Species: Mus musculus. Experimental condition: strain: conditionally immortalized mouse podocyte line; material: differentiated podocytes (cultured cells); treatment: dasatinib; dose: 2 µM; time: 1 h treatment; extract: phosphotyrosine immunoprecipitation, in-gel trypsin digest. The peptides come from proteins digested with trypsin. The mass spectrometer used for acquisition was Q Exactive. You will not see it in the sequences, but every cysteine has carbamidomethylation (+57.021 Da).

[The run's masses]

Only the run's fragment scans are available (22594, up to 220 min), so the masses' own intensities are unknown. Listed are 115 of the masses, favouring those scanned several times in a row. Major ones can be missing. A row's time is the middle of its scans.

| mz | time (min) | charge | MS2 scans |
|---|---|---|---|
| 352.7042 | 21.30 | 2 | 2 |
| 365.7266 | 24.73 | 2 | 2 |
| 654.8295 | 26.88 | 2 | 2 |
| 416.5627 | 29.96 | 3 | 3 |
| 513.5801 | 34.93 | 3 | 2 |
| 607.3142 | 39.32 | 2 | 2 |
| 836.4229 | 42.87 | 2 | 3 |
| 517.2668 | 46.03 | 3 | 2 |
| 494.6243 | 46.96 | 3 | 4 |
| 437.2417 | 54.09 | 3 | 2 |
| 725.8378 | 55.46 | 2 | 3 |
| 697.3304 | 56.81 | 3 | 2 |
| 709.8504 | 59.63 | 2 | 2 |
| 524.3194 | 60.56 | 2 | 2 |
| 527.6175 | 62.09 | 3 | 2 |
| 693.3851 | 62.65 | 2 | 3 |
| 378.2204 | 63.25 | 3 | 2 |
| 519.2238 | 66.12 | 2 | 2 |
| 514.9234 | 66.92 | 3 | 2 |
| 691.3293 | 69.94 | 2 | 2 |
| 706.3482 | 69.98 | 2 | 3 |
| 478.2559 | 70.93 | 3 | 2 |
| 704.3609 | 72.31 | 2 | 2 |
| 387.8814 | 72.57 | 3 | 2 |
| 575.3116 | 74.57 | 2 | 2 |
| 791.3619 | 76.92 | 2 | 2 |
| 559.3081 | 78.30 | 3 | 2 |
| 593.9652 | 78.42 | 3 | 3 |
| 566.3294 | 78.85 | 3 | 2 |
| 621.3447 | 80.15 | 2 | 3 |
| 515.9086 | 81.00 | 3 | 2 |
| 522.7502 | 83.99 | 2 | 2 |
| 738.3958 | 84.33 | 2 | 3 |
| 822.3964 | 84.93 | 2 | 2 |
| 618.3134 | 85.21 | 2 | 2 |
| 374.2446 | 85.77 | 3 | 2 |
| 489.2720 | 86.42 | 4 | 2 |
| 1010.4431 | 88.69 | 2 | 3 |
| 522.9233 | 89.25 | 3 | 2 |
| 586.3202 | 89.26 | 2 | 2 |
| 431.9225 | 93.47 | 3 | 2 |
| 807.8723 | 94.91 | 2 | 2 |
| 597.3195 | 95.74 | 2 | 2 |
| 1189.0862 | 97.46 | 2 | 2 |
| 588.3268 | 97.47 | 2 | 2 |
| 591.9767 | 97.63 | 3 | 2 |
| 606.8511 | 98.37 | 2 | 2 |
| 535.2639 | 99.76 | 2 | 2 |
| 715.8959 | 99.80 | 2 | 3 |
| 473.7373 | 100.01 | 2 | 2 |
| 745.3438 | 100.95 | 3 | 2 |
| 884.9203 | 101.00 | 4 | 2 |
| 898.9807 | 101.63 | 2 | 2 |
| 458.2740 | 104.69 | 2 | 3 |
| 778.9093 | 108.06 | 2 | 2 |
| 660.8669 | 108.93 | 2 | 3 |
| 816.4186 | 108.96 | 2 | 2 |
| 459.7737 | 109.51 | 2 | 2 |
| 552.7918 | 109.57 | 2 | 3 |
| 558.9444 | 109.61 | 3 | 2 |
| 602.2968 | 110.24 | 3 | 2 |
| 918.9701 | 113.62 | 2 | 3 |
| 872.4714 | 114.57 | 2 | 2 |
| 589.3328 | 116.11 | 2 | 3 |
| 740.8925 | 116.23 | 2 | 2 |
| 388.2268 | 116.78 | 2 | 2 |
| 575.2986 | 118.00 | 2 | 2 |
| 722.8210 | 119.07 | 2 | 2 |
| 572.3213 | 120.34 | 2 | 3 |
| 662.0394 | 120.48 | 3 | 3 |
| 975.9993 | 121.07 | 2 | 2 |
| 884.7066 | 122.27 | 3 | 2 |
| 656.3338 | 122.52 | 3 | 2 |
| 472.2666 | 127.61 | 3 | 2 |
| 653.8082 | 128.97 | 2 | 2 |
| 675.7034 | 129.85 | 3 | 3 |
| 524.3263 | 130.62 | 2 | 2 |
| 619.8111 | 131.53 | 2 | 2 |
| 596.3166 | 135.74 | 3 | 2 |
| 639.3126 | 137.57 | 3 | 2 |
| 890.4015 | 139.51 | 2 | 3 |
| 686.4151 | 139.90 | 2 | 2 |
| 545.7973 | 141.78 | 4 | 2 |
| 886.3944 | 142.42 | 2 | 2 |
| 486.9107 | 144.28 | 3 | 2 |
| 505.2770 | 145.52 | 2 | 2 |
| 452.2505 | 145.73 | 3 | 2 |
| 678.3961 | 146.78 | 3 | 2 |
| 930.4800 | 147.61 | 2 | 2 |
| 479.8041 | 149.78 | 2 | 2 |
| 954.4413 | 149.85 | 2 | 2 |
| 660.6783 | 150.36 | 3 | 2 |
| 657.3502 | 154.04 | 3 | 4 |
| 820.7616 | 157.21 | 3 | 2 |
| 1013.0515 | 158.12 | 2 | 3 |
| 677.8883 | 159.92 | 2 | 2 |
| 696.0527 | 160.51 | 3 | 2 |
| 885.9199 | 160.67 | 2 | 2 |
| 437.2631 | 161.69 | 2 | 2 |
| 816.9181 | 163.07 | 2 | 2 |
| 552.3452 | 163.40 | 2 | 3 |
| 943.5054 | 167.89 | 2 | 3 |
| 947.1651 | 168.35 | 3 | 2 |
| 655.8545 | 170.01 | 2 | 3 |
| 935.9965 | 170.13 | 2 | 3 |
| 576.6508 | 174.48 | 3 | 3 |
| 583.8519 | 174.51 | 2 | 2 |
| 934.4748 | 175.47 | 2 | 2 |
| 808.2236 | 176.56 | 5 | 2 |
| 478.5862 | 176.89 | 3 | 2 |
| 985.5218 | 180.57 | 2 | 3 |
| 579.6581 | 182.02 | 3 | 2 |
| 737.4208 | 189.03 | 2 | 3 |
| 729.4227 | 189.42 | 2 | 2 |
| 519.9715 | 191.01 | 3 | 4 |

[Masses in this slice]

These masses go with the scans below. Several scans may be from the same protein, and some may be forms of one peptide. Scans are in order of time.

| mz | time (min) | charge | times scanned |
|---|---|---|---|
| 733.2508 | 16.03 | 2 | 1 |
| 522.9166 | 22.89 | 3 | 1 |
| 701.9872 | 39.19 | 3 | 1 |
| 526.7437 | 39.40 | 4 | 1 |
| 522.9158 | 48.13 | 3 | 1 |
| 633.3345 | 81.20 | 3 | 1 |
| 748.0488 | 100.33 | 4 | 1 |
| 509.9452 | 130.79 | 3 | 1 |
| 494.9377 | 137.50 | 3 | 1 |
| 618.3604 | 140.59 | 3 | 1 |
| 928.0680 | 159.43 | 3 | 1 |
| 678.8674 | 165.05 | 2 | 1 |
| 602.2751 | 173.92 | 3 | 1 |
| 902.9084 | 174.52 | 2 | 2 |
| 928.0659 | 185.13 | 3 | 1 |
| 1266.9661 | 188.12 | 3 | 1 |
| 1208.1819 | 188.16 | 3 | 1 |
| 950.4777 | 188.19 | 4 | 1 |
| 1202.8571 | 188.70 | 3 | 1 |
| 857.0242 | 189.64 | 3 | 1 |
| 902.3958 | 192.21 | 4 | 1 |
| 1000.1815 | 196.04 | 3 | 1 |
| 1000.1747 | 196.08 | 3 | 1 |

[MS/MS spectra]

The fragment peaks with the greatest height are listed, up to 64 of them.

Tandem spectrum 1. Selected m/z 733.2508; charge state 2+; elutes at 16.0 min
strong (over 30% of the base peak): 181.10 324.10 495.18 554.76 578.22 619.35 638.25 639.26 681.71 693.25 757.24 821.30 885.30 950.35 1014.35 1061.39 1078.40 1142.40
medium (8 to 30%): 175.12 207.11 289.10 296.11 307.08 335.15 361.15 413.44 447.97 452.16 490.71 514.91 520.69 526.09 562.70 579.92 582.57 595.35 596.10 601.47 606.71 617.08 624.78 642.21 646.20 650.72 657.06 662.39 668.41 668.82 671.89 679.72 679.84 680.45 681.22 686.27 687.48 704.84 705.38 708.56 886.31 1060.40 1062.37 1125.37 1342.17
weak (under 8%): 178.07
Interpretation: YCQEQDM(ox)CCR
P(correct): 99%
Protein: Tubulointerstitial nephritis antigen-like (Tinagl1, Q99JR5)
Annotated peaks: 175.12 is y1, 335.15 is y2, 495.18 is y3, 642.21 is y4, 757.24 is y5, 885.30 is y6, 1014.35 is y7, 1142.40 is y8, 324.10 is b2, 452.16 is b3, 578.22 is y4-CH4SO, 693.25 is y5-CH4SO, 821.30 is y6-CH4SO, 950.35 is y7-CH4SO, 1078.40 is y8-CH4SO, 1125.37 is y8-NH3, 562.70 is y8-H2O^2, 296.11 is a2

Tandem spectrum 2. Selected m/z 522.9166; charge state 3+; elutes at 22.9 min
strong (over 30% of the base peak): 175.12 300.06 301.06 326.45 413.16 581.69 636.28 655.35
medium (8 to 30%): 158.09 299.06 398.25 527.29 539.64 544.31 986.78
Interpretation: RLQEQFEAETCR
P(correct): 90%
Protein: Paralemmin-3 (Palm3, A2TJV2)
Annotated peaks: 175.12 is y1, 636.28 is y5, 398.25 is b3, 527.29 is b4, 655.35 is b5, 158.09 is y1-NH3

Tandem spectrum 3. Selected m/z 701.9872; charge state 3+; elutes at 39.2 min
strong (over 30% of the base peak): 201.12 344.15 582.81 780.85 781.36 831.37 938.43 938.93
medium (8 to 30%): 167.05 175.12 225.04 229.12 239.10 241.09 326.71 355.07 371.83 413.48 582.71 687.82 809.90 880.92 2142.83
Interpretation: DLDVTGESGRDAEATHTSSR
P(correct): 90%
Protein: Paralemmin-3 (Palm3, A2TJV2)
Annotated peaks: 175.12 is y1, 687.82 is y13^2, 780.85 is y15^2, 831.37 is y16^2, 880.92 is y17^2, 938.43 is y18^2, 229.12 is b2, 344.15 is b3, 201.12 is a2, 781.36 is y15^2+i, 938.93 is y18^2+i

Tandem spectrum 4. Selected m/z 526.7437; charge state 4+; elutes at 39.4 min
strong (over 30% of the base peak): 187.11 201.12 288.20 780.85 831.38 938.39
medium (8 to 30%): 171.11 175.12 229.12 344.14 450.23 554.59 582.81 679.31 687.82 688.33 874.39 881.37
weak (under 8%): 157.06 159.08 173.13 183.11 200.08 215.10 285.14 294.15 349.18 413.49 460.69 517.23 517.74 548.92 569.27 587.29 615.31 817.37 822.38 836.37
The same neutral mass as scan 3, in a different charge state and at about the same time. Recurring here: that scan's b2, b3, y1, y13^2, y15^2 and y16^2.
Interpretation: DLDVTGESGRDAEATHTSSR
P(correct): 99%
Protein: Paralemmin-3 (Palm3, A2TJV2)
Annotated peaks: 175.12 is y1, 349.18 is y3, 450.23 is y4, 587.29 is y5, 294.15 is y5^2, 688.33 is y6, 687.82 is y13^2, 780.85 is y15^2, 831.38 is y16^2, 554.59 is y16^3, 229.12 is b2, 344.14 is b3, 874.39 is b9, 285.14 is y5-H2O^2, 679.31 is y13-NH3^2, 822.38 is y16-H2O^2, 201.12 is a2, 159.08 is int TG, 187.11 is int DV-CO, 215.10 is int DV

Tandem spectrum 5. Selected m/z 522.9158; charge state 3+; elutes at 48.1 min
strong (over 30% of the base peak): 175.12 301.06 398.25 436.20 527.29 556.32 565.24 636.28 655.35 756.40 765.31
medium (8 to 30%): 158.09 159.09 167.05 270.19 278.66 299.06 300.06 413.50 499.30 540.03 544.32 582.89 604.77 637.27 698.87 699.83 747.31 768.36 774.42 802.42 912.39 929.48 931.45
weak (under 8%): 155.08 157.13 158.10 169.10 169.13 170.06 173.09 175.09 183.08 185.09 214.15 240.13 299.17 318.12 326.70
The same precursor as scan 2, but 25 min later. Recurring here: scan 2's b3, b4, b5, y1 and y5.
Interpretation: RLQEQFEAETCR
P(correct): 99%
Protein: Paralemmin-3 (Palm3, A2TJV2)
Annotated peaks: 175.12 is y1, 436.20 is y3, 565.24 is y4, 636.28 is y5, 765.31 is y6, 912.39 is y7, 270.19 is b2, 398.25 is b3, 527.29 is b4, 655.35 is b5, 802.42 is b6, 931.45 is b7, 158.09 is y1-NH3, 318.12 is y2-NH3, 747.31 is y6-H2O, 499.30 is a4, 774.42 is a6

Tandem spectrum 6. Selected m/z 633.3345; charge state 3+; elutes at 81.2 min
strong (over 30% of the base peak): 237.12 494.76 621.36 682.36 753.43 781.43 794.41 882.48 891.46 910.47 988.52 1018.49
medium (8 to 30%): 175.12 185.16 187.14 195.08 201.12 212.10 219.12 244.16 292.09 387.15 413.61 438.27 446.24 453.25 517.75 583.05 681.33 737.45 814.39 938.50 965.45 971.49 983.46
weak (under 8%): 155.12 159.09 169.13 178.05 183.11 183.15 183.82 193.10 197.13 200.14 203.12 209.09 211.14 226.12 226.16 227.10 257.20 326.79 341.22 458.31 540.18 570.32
Interpretation: LRGPSGGGVEPPLSQYQR
P(correct): 90%
Protein: Nuclear pore complex protein Nup88 (Nup88, Q8CEC0)
Annotated peaks: 175.12 is y1, 681.33 is y5, 794.41 is y6, 891.46 is y7, 446.24 is y7^2, 988.52 is y8, 494.76 is y8^2, 682.36 is b8, 781.43 is b9, 910.47 is b10, 971.49 is y8-NH3, 882.48 is a10, 183.11 is int LS-H2O, 183.15 is int PL-CO, 201.12 is int LS, 209.09 is int EP-H2O, 211.14 is int PL, 227.10 is int EP

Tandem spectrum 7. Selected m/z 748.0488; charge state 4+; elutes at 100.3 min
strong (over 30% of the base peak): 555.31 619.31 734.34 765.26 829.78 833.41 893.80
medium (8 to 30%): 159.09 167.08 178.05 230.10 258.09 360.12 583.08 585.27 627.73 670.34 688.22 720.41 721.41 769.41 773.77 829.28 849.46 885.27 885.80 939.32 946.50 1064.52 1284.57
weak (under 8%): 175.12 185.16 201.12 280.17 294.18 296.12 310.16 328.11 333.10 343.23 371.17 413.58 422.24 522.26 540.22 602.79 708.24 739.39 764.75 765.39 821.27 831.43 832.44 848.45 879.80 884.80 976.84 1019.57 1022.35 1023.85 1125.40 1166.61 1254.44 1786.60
Interpretation: CTCHEGGHWECDQEPCLVDPDM(ox)IK
P(correct): 99%
Protein: Tubulointerstitial nephritis antigen-like (Tinagl1, Q99JR5)
Annotated peaks: 522.26 is y4, 619.31 is y5, 310.16 is y5^2, 734.34 is y6, 833.41 is y7, 946.50 is y8, 688.22 is b5, 939.32 is b8, 1125.40 is b9, 1254.44 is b10, 627.73 is b10^2, 765.26 is b12^2, 829.28 is b13^2, 1786.60 is b14, 893.80 is b14^2, 1022.35 is b16^2, 343.23 is y3-CH4SO, 555.31 is y5-CH4SO, 670.34 is y6-CH4SO, 769.41 is y7-CH4SO, 884.80 is b14-H2O^2, 885.27 is b14-NH3^2, 230.10 is int PC-CO, 258.09 is int PC, 328.11 is int DPD, 360.12 is int PDM(ox), 371.17 is int PCL, 585.27 is int PCLVD, 159.09 is imm W, 829.78 is b13^2+i

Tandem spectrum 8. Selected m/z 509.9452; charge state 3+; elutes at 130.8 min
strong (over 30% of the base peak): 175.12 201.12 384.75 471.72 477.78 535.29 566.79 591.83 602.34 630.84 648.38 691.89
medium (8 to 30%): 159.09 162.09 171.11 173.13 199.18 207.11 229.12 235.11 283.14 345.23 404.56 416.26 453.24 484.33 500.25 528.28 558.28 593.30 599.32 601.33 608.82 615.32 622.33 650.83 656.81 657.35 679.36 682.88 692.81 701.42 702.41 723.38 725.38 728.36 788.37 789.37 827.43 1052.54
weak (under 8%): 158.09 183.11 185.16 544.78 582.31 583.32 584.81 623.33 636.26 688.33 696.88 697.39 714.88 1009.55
Interpretation: AKGDGAVEVVWAGLR
P(correct): 99%
Protein: Paralemmin-3 (Palm3, A2TJV2)
Annotated peaks: 175.12 is y1, 345.23 is y3, 416.26 is y4, 602.34 is y5, 701.42 is y6, 500.25 is b6, 599.32 is b7, 728.36 is b8, 827.43 is b9, 158.09 is y1-NH3, 183.11 is b2-NH3, 159.09 is imm W

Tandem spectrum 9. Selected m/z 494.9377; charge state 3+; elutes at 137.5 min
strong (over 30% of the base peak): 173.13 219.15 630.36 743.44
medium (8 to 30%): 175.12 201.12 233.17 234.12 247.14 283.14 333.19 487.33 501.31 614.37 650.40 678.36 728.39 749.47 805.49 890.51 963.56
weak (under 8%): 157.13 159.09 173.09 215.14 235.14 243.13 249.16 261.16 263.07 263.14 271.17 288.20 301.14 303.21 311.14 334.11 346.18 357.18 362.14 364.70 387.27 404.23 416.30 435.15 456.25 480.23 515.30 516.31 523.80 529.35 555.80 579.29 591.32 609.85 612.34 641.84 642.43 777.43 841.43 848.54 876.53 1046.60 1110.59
Interpretation: TVTAM(ox)DVVYALKR
P(correct): 99%
Protein: Histone H4 (H4c1, P62806)
Annotated peaks: 175.12 is y1, 303.21 is y2, 416.30 is y3, 487.33 is y4, 650.40 is y5, 749.47 is y6, 963.56 is y8, 1110.59 is y9, 555.80 is y9^2, 591.32 is y10^2, 641.84 is y11^2, 201.12 is b2, 1046.60 is y9-CH4SO, 523.80 is y9-CH4SO^2, 609.85 is y11-CH4SO^2, 456.25 is b5-CH4SO, 173.13 is a2, 334.11 is int AM(ox)D, 362.14 is int M(ox)DV, 435.15 is int TAM(ox)D

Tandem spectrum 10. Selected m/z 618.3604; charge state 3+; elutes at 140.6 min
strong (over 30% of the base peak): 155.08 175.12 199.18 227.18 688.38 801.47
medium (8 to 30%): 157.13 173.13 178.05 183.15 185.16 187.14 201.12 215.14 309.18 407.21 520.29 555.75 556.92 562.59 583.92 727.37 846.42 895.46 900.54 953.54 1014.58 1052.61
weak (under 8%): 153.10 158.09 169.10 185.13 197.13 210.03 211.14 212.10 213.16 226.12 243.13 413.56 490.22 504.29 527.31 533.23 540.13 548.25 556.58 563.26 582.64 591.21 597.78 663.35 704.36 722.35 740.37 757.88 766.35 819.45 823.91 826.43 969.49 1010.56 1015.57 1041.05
Interpretation: LLIEQNKNVIAPLMTR
P(correct): 99%
Protein: Procollagen-lysine,2-oxoglutarate 5-dioxygenase 1 (Plod1, Q9R0E2)
Annotated peaks: 175.12 is y1, 407.21 is y3, 520.29 is y4, 309.18 is y5^2, 688.38 is y6, 801.47 is y7, 900.54 is y8, 1014.58 is y9, 227.18 is b2, 953.54 is b8, 1052.61 is b9, 158.09 is y1-NH3, 199.18 is a2, 157.13 is int IA-CO, 169.10 is int AP, 183.15 is int PL-CO, 185.13 is int IA, 185.16 is int VI-CO, 211.14 is int PL, 213.16 is int VI, 215.14 is int IE-CO, 243.13 is int IE

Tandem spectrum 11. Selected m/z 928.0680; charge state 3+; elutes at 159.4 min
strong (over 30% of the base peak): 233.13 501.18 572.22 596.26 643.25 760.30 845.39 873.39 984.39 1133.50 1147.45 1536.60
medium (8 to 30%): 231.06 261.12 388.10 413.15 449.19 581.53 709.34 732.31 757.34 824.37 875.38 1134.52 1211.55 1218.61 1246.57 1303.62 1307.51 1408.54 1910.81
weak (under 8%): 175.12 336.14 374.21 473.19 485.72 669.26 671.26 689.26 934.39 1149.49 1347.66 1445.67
Interpretation: GRADECALPYLGATCYCDLFCNR
P(correct): 99%
Protein: Tubulointerstitial nephritis antigen-like (Tinagl1, Q99JR5)
Annotated peaks: 175.12 is y1, 449.19 is y3, 596.26 is y4, 709.34 is y5, 824.37 is y6, 984.39 is y7, 1147.45 is y8, 1307.51 is y9, 1408.54 is y10, 1536.60 is y12, 689.26 is b6, 760.30 is b7, 873.39 is b8, 485.72 is b9^2, 1133.50 is b10, 1246.57 is b11, 1303.62 is b12, 671.26 is b6-H2O, 336.14 is b6-H2O^2, 845.39 is a8, 233.13 is int PY-CO, 261.12 is int PY, 374.21 is int LPY

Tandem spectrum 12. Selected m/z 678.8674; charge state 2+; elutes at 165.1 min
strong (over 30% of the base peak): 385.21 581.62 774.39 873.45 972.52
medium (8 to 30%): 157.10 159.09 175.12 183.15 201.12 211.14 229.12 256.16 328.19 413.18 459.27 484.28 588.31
Interpretation: GVVEVVWEGLGGR
P(correct): 99%
Protein: Paralemmin-3 (Palm3, A2TJV2)
Annotated peaks: 175.12 is y1, 459.27 is y5, 588.31 is y6, 774.39 is y7, 873.45 is y8, 972.52 is y9, 157.10 is b2, 256.16 is b3, 385.21 is b4, 484.28 is b5, 201.12 is int VE-CO, 229.12 is int VE, 328.19 is int VVE, 159.09 is imm W

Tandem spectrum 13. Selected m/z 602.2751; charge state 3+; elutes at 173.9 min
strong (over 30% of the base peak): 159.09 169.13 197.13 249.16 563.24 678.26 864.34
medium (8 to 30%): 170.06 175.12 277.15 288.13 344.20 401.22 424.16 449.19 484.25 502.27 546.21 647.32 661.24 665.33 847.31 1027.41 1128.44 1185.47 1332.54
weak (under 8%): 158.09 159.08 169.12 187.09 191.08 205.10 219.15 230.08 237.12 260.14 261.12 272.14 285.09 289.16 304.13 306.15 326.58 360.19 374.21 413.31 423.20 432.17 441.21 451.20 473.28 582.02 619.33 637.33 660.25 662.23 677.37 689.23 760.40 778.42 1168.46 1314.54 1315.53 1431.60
Interpretation: IYPVFGTYWDNCNR
P(correct): 99%
Protein: Tubulointerstitial nephritis antigen-like (Tinagl1, Q99JR5)
Annotated peaks: 175.12 is y1, 289.16 is y2, 449.19 is y3, 563.24 is y4, 678.26 is y5, 864.34 is y6, 1027.41 is y7, 1128.44 is y8, 1185.47 is y9, 1332.54 is y10, 1431.60 is y11, 277.15 is b2, 374.21 is b3, 473.28 is b4, 677.37 is b6, 778.42 is b7, 158.09 is y1-NH3, 272.14 is y2-NH3, 432.17 is y3-NH3, 546.21 is y4-NH3, 660.25 is y5-H2O, 661.24 is y5-NH3, 847.31 is y6-NH3, 424.16 is y6-NH3^2, 1168.46 is y9-NH3, 1314.54 is y10-H2O, 1315.53 is y10-NH3, 760.40 is b7-H2O, 249.16 is a2, 169.13 is int PV-CO, 197.13 is int PV, 205.10 is int FG, 230.08 is int DN, 261.12 is int YP, 288.13 is int FGT-H2O, 306.15 is int FGT, 344.20 is int PVF, 360.19 is int YPV, 401.22 is int PVFG, 451.20 is int TYW, 502.27 is int PVFGT, 665.33 is int PVFGTY, 159.09 is imm W

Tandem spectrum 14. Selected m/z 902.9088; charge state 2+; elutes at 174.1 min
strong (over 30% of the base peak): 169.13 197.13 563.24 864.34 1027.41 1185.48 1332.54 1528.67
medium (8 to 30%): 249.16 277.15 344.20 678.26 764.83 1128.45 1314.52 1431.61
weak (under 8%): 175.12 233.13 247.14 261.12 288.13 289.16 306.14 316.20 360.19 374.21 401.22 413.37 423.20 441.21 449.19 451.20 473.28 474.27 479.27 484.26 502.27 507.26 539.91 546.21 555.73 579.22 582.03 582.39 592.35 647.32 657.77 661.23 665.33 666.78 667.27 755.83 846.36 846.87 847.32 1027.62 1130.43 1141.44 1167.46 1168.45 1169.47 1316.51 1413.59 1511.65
The same neutral mass as scan 13, in a different charge state and at about the same time. The peaks in common include that scan's y4, y5, y6, y7, y8, y9, y10 and y11.
Interpretation: IYPVFGTYWDNCNR
P(correct): 99%
Protein: Tubulointerstitial nephritis antigen-like (Tinagl1, Q99JR5)
Annotated peaks: 175.12 is y1, 289.16 is y2, 449.19 is y3, 563.24 is y4, 678.26 is y5, 864.34 is y6, 1027.41 is y7, 1128.45 is y8, 1185.48 is y9, 1332.54 is y10, 666.78 is y10^2, 1431.61 is y11, 1528.67 is y12, 764.83 is y12^2, 277.15 is b2, 374.21 is b3, 473.28 is b4, 546.21 is y4-NH3, 661.23 is y5-NH3, 847.32 is y6-NH3, 555.73 is y8-H2O^2, 1167.46 is y9-H2O, 1168.45 is y9-NH3, 1314.52 is y10-H2O, 657.77 is y10-H2O^2, 755.83 is y12-H2O^2, 249.16 is a2, 169.13 is int PV-CO, 197.13 is int PV, 233.13 is int YP-CO, 247.14 is int VF, 261.12 is int YP, 288.13 is int FGT-H2O, 306.14 is int FGT, 344.20 is int PVF, 360.19 is int YPV, 401.22 is int PVFG, 451.20 is int TYW, 502.27 is int PVFGT, 507.26 is int YPVF, 579.22 is int YWDN, 665.33 is int PVFGTY

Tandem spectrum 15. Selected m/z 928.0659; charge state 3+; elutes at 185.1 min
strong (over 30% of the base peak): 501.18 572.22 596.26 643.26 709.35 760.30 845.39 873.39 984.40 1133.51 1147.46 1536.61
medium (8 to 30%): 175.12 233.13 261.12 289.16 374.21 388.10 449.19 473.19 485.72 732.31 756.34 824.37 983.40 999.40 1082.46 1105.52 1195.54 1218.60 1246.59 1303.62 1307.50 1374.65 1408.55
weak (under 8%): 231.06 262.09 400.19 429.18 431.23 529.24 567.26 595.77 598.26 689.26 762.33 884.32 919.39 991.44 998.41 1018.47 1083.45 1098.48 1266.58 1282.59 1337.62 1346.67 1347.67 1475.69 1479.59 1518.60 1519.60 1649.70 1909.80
Same precursor as scan 11, but 26 min later. The peaks in common include scan 11's y4, y5, y6, y7, y8, y9, y10 and y12.
Interpretation: GRADECALPYLGATCYCDLFCNR
P(correct): 99%
Protein: Tubulointerstitial nephritis antigen-like (Tinagl1, Q99JR5)
Annotated peaks: 175.12 is y1, 289.16 is y2, 449.19 is y3, 596.26 is y4, 709.35 is y5, 824.37 is y6, 984.40 is y7, 1147.46 is y8, 1307.50 is y9, 1408.55 is y10, 1479.59 is y11, 1536.61 is y12, 1649.70 is y13, 1909.80 is y15, 400.19 is b4, 529.24 is b5, 689.26 is b6, 760.30 is b7, 873.39 is b8, 485.72 is b9^2, 1133.51 is b10, 567.26 is b10^2, 1246.59 is b11, 1303.62 is b12, 1374.65 is b13, 1475.69 is b14, 1518.60 is y12-H2O, 1519.60 is y12-NH3, 732.31 is a7, 845.39 is a8, 1105.52 is a10, 1218.60 is a11, 233.13 is int PY-CO, 261.12 is int PY, 262.09 is int TC, 374.21 is int LPY, 431.23 is int PYLG

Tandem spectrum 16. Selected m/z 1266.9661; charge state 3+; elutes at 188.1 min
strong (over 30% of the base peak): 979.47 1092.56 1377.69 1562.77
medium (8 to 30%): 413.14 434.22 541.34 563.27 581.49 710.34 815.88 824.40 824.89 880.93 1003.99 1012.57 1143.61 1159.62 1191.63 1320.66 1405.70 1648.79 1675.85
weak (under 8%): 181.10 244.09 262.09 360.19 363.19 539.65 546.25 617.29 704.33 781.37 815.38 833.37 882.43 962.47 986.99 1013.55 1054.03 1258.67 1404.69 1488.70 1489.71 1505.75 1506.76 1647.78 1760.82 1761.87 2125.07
Interpretation: LGTIRPSSTVMNM(ox)NEIYTVLGQGEVLPTAFEASEK
P(correct): 55%
Could also be: LGTIRPSSTVM(ox)NMNEIYTVLGQGEVLPTAFEASEK 45%
Too few site-determining ions to place the modification firmly.
Protein: Tubulointerstitial nephritis antigen-like (Tinagl1, Q99JR5)
Annotated peaks (best match): 363.19 is y3, 434.22 is y4, 563.27 is y5, 710.34 is y6, 781.37 is y7, 882.43 is y8, 979.47 is y9, 1092.56 is y10, 1191.63 is y11, 1320.66 is y12, 1377.69 is y13, 1505.75 is y14, 1562.77 is y15, 1675.85 is y16, 541.34 is b5, 1012.57 is b10, 1143.61 is b11, 1404.69 is b13, 1647.78 is b15, 824.40 is b15^2, 880.93 is b16^2, 962.47 is b17^2, 1488.70 is y14-NH3, 815.38 is b15-H2O^2, 815.88 is b15-NH3^2, 1003.99 is b18-H2O^2, 1054.03 is b19-NH3^2, 244.09 is int NE, 262.09 is int NM(ox), 546.25 is int PTAFE, 617.29 is int PTAFEA, 1489.71 is y14-NH3+i, 1506.76 is y14+i, 1648.79 is b15+i

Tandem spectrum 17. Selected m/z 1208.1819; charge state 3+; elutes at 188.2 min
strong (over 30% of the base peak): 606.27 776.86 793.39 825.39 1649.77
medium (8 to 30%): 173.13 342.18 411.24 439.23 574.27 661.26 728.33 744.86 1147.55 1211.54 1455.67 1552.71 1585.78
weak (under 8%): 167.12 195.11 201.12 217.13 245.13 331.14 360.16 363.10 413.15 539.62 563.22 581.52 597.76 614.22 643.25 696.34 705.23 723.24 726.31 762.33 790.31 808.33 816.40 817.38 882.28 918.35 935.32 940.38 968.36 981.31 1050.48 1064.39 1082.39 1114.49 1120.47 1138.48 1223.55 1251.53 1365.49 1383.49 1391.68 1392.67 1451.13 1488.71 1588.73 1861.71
Interpretation: TVSDCCPDFWDFCLGIPPPFPPVQGCM(ox)HGGR
P(correct): 90%
Protein: Tubulointerstitial nephritis antigen-like (Tinagl1, Q99JR5)
Annotated peaks: 790.31 is y7, 1114.49 is y10, 1211.54 is y11, 606.27 is y11^2, 1455.67 is y13, 728.33 is y13^2, 1552.71 is y14, 776.86 is y14^2, 1649.77 is y15, 825.39 is y15^2, 201.12 is b2, 563.22 is b5, 723.24 is b6, 935.32 is b8, 1082.39 is b9, 1383.49 is b11, 726.31 is y7-CH4SO, 1147.55 is y11-CH4SO, 574.27 is y11-CH4SO^2, 597.76 is y11-NH3^2, 696.34 is y13-CH4SO^2, 1488.71 is y14-CH4SO, 744.86 is y14-CH4SO^2, 1585.78 is y15-CH4SO, 793.39 is y15-CH4SO^2, 705.23 is b6-H2O, 1365.49 is b11-H2O, 173.13 is a2, 167.12 is int PP-CO, 195.11 is int PP, 217.13 is int PF-CO, 245.13 is int PF, 331.14 is int CLG, 342.18 is int PPF, 360.16 is int PDF, 363.10 is int SDC, 439.23 is int PPPF, 661.26 is int PDFWD, 808.33 is int PDFWDF

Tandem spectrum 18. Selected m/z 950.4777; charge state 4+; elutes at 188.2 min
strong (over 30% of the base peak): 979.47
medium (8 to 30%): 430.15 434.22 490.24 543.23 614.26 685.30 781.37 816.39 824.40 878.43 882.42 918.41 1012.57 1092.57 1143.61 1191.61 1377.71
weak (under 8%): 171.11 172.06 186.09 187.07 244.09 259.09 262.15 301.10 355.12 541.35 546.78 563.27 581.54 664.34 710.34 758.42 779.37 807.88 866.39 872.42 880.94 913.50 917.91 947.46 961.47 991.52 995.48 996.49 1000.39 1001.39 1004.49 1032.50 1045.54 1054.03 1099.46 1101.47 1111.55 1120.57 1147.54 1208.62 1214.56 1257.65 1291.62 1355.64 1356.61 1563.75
Interpretation: LGTIRPSSTVMNM(ox)NEIYTVLGQGEVLPTAFEASEK
P(correct): 95%
Protein: Tubulointerstitial nephritis antigen-like (Tinagl1, Q99JR5)
Annotated peaks: 434.22 is y4, 563.27 is y5, 710.34 is y6, 781.37 is y7, 882.42 is y8, 979.47 is y9, 490.24 is y9^2, 1092.57 is y10, 546.78 is y10^2, 1191.61 is y11, 1377.71 is y13, 171.11 is b2, 541.35 is b5, 913.50 is b9, 1012.57 is b10, 1143.61 is b11, 1257.65 is b12, 824.40 is b15^2, 880.94 is b16^2, 961.47 is y9-H2O, 872.42 is b16-NH3^2, 1004.49 is b18-NH3^2, 1054.03 is b19-NH3^2, 186.09 is int GQ, 187.07 is int GE, 244.09 is int NE

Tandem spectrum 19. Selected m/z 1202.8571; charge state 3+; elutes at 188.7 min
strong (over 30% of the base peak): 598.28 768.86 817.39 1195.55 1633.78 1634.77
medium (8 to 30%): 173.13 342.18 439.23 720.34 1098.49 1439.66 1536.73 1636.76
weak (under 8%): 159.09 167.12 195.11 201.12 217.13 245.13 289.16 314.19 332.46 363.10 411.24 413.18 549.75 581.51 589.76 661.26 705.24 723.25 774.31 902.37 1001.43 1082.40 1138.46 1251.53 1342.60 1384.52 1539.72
Against scan 17, this peptide measures about 15.97 Da lighter. The peaks in common include that scan's b2, b6 and b9. Moved by the same mass, divided by the ion's charge: that scan's y10 to 1098.49, y11 to 1195.55, y11^2 to 598.28, y13^2 to 720.34, y14 to 1536.73.
Interpretation: TVSDCCPDFWDFCLGIPPPFPPVQGCMHGGR
P(correct): 90%
Protein: Tubulointerstitial nephritis antigen-like (Tinagl1, Q99JR5)
Annotated peaks: 289.16 is y3, 774.31 is y7, 902.37 is y8, 1001.43 is y9, 1098.49 is y10, 549.75 is y10^2, 1195.55 is y11, 598.28 is y11^2, 1342.60 is y12, 1439.66 is y13, 720.34 is y13^2, 1536.73 is y14, 768.86 is y14^2, 1633.78 is y15, 817.39 is y15^2, 201.12 is b2, 723.25 is b6, 1082.40 is b9, 589.76 is y11-NH3^2, 705.24 is b6-H2O, 173.13 is a2, 167.12 is int PP-CO, 195.11 is int PP, 217.13 is int PF-CO, 245.13 is int PF, 342.18 is int PPF, 363.10 is int SDC, 439.23 is int PPPF, 661.26 is int PDFWD, 159.09 is imm W, 1634.77 is y15+i

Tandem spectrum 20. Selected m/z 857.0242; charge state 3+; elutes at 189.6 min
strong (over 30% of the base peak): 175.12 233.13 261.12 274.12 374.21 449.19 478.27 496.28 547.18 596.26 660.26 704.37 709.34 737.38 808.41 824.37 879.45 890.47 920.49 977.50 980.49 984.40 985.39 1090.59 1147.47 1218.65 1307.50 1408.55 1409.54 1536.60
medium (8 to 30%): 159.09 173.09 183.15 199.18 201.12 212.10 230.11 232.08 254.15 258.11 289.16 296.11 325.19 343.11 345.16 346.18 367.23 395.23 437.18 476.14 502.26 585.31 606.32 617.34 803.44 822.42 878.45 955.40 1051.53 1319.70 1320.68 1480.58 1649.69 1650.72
Compared with scan 15, the neutral mass is about 213.13 Da lighter. The peaks in common include that scan's y5, y6, y7, y8, y9, y10, y12 and y13. Shifted by that mass: scan 15's b6 to 476.14 (b4 here), b7 to 547.18 (b5 here), b8 to 660.26 (b6 here).
Interpretation: ADECALPYLGATCYCDLFCNR
P(correct): 99%
Protein: Tubulointerstitial nephritis antigen-like (Tinagl1, Q99JR5)
Annotated peaks: 175.12 is y1, 289.16 is y2, 449.19 is y3, 596.26 is y4, 709.34 is y5, 824.37 is y6, 984.40 is y7, 1147.47 is y8, 1307.50 is y9, 1408.55 is y10, 1536.60 is y12, 1649.69 is y13, 955.40 is y15^2, 476.14 is b4, 547.18 is b5, 660.26 is b6, 212.10 is int GAT-H2O, 230.11 is int GAT, 345.16 is int CAL, 374.21 is int LPY, 502.26 is int PYLGA
Likely also present: LCYVALDFEQEM(ox)ATAASSSSLEK/3 at m/z 856.06, with 274.12 is b2, 437.18 is b3, 808.41 is y8, 879.45 is y9, 980.49 is y10, 1051.53 is y11

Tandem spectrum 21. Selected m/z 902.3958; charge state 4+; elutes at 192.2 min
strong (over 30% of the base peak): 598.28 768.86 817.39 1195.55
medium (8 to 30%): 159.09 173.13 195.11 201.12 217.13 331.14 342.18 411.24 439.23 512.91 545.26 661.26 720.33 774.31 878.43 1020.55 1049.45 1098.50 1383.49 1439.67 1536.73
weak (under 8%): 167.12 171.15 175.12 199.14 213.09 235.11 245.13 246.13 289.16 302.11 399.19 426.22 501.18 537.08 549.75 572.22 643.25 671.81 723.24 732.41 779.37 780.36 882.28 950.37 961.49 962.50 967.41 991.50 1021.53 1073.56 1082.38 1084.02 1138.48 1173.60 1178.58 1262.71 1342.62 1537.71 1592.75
The same neutral mass as scan 19, at another charge, but 4 min later. The peaks in common include scan 19's y11, y11^2, y12, y13, y13^2, y14, y14^2 and y15^2.
Interpretation: TVSDCCPDFWDFCLGIPPPFPPVQGCMHGGR
P(correct): 99%
Protein: Tubulointerstitial nephritis antigen-like (Tinagl1, Q99JR5)
Annotated peaks: 175.12 is y1, 289.16 is y3, 426.22 is y4, 774.31 is y7, 1098.50 is y10, 549.75 is y10^2, 1195.55 is y11, 598.28 is y11^2, 399.19 is y11^3, 1342.62 is y12, 671.81 is y12^2, 1439.67 is y13, 720.33 is y13^2, 1536.73 is y14, 768.86 is y14^2, 512.91 is y14^3, 817.39 is y15^2, 545.26 is y15^3, 780.36 is y21^3, 201.12 is b2, 723.24 is b6, 1082.38 is b9, 1383.49 is b11, 173.13 is a2, 167.12 is int PP-CO, 195.11 is int PP, 213.09 is int PD, 217.13 is int PF-CO, 245.13 is int PF, 302.11 is int WD, 331.14 is int CLG, 439.23 is int PPPF, 661.26 is int PDFWD, 159.09 is imm W

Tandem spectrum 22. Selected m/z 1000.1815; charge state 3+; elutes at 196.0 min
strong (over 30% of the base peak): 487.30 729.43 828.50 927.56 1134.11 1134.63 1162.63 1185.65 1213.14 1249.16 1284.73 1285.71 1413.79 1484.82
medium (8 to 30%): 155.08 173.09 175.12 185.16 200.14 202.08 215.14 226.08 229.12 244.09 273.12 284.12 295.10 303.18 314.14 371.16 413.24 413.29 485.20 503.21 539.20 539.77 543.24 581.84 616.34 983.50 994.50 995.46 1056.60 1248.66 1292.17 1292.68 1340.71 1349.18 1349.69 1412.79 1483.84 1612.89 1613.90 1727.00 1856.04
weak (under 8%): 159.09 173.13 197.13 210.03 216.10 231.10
Interpretation: ATENSATGPTDVELEAKVEEVVLEAIGAR
P(correct): 99%
Protein: Paralemmin-3 (Palm3, A2TJV2)
Annotated peaks: 175.12 is y1, 303.18 is y3, 487.30 is y5, 616.34 is y6, 729.43 is y7, 828.50 is y8, 927.56 is y9, 1056.60 is y10, 1185.65 is y11, 1284.73 is y12, 1412.79 is y13, 1483.84 is y14, 1612.89 is y15, 1134.11 is y21^2, 1162.63 is y22^2, 1213.14 is y23^2, 1248.66 is y24^2, 1292.17 is y25^2, 1349.18 is y26^2, 173.09 is b2, 503.21 is b5, 1340.71 is y26-NH3^2, 155.08 is b2-H2O, 284.12 is b3-H2O, 485.20 is b5-H2O, 994.50 is precursor-NH3^3, 200.14 is int AK, 202.08 is int NS, 216.10 is int EN-CO, 226.08 is int EN-H2O, 229.12 is int VE, 231.10 is int TE, 244.09 is int EN, 273.12 is int NSA, 314.14 is int PTD, 371.16 is int GPTD, 413.24 is int VLEA, 1349.69 is y26^2+i, 1613.90 is y15+i

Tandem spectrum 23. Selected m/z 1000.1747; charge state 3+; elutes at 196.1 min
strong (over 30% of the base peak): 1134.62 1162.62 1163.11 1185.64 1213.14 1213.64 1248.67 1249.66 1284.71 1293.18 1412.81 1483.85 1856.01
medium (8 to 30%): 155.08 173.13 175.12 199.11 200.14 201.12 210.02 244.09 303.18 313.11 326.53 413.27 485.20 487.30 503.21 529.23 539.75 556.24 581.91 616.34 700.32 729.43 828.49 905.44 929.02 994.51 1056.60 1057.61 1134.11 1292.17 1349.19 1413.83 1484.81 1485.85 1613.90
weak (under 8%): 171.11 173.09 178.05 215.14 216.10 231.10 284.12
The same precursor as scan 22 and at about the same time. Recurring here: scan 22's y13, y14, y21^2, y22^2, y23^2, y24^2, y25^2 and y26^2.
Interpretation: ATENSATGPTDVELEAKVEEVVLEAIGAR
P(correct): 99%
Protein: Paralemmin-3 (Palm3, A2TJV2)
Annotated peaks: 175.12 is y1, 303.18 is y3, 487.30 is y5, 616.34 is y6, 729.43 is y7, 828.49 is y8, 1056.60 is y10, 1185.64 is y11, 1284.71 is y12, 1412.81 is y13, 1483.85 is y14, 1134.11 is y21^2, 1162.62 is y22^2, 1213.14 is y23^2, 1248.67 is y24^2, 1292.17 is y25^2, 1349.19 is y26^2, 173.09 is b2, 503.21 is b5, 155.08 is b2-H2O, 284.12 is b3-H2O, 485.20 is b5-H2O, 556.24 is b6-H2O, 994.51 is precursor-NH3^3, 171.11 is int IG, 199.11 is int PT, 200.14 is int AK, 216.10 is int EN-CO, 231.10 is int TE, 244.09 is int EN, 1134.62 is y21^2+i, 1213.64 is y23^2+i

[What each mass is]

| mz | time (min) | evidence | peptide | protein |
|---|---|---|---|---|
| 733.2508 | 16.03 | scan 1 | YCQEQDM(ox)CCR | Tinagl1 |
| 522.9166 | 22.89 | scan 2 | RLQEQFEAETCR | Palm3 |
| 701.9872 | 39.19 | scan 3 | DLDVTGESGRDAEATHTSSR | Palm3 |
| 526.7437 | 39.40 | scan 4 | DLDVTGESGRDAEATHTSSR | Palm3 |
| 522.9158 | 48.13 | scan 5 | RLQEQFEAETCR | Palm3 |
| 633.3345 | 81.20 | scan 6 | LRGPSGGGVEPPLSQYQR | Nup88 |
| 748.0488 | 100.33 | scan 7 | CTCHEGGHWECDQEPCLVDPDM(ox)IK | Tinagl1 |
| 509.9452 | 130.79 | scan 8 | AKGDGAVEVVWAGLR | Palm3 |
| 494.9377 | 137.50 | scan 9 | TVTAM(ox)DVVYALKR | H4c1 |
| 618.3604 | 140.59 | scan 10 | LLIEQNKNVIAPLMTR | Plod1 |
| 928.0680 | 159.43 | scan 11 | GRADECALPYLGATCYCDLFCNR | Tinagl1 |
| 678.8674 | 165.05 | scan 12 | GVVEVVWEGLGGR | Palm3 |
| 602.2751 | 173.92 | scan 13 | IYPVFGTYWDNCNR | Tinagl1 |
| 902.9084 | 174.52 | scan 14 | IYPVFGTYWDNCNR | Tinagl1 |
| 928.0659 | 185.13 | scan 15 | GRADECALPYLGATCYCDLFCNR | Tinagl1 |
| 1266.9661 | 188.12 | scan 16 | LGTIRPSSTVMNM(ox)NEIYTVLGQGEVLPTAFEASEK (site uncertain) | Tinagl1 |
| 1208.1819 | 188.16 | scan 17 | TVSDCCPDFWDFCLGIPPPFPPVQGCM(ox)HGGR | Tinagl1 |
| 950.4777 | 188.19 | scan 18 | LGTIRPSSTVMNM(ox)NEIYTVLGQGEVLPTAFEASEK | Tinagl1 |
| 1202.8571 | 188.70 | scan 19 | TVSDCCPDFWDFCLGIPPPFPPVQGCMHGGR | Tinagl1 |
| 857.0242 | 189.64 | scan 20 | ADECALPYLGATCYCDLFCNR | Tinagl1 |
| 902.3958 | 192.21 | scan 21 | TVSDCCPDFWDFCLGIPPPFPPVQGCMHGGR | Tinagl1 |
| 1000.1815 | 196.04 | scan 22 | ATENSATGPTDVELEAKVEEVVLEAIGAR | Palm3 |
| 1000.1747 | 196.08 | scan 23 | ATENSATGPTDVELEAKVEEVVLEAIGAR | Palm3 |

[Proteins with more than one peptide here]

- Scans 1, 7, 11, 13, 14, 15, 16, 17, 18, 19, 20 and 21: 7 peptides of Tubulointerstitial nephritis antigen-like (Tinagl1, Q99JR5). These scans cover residues 46-147 and 177-211 of its 466 residues.
- Scans 2, 3, 4, 5, 8, 12, 22 and 23: 5 peptides of Paralemmin-3 (Palm3, A2TJV2). These scans cover residues 222-265 and 282-326 of its 734 residues.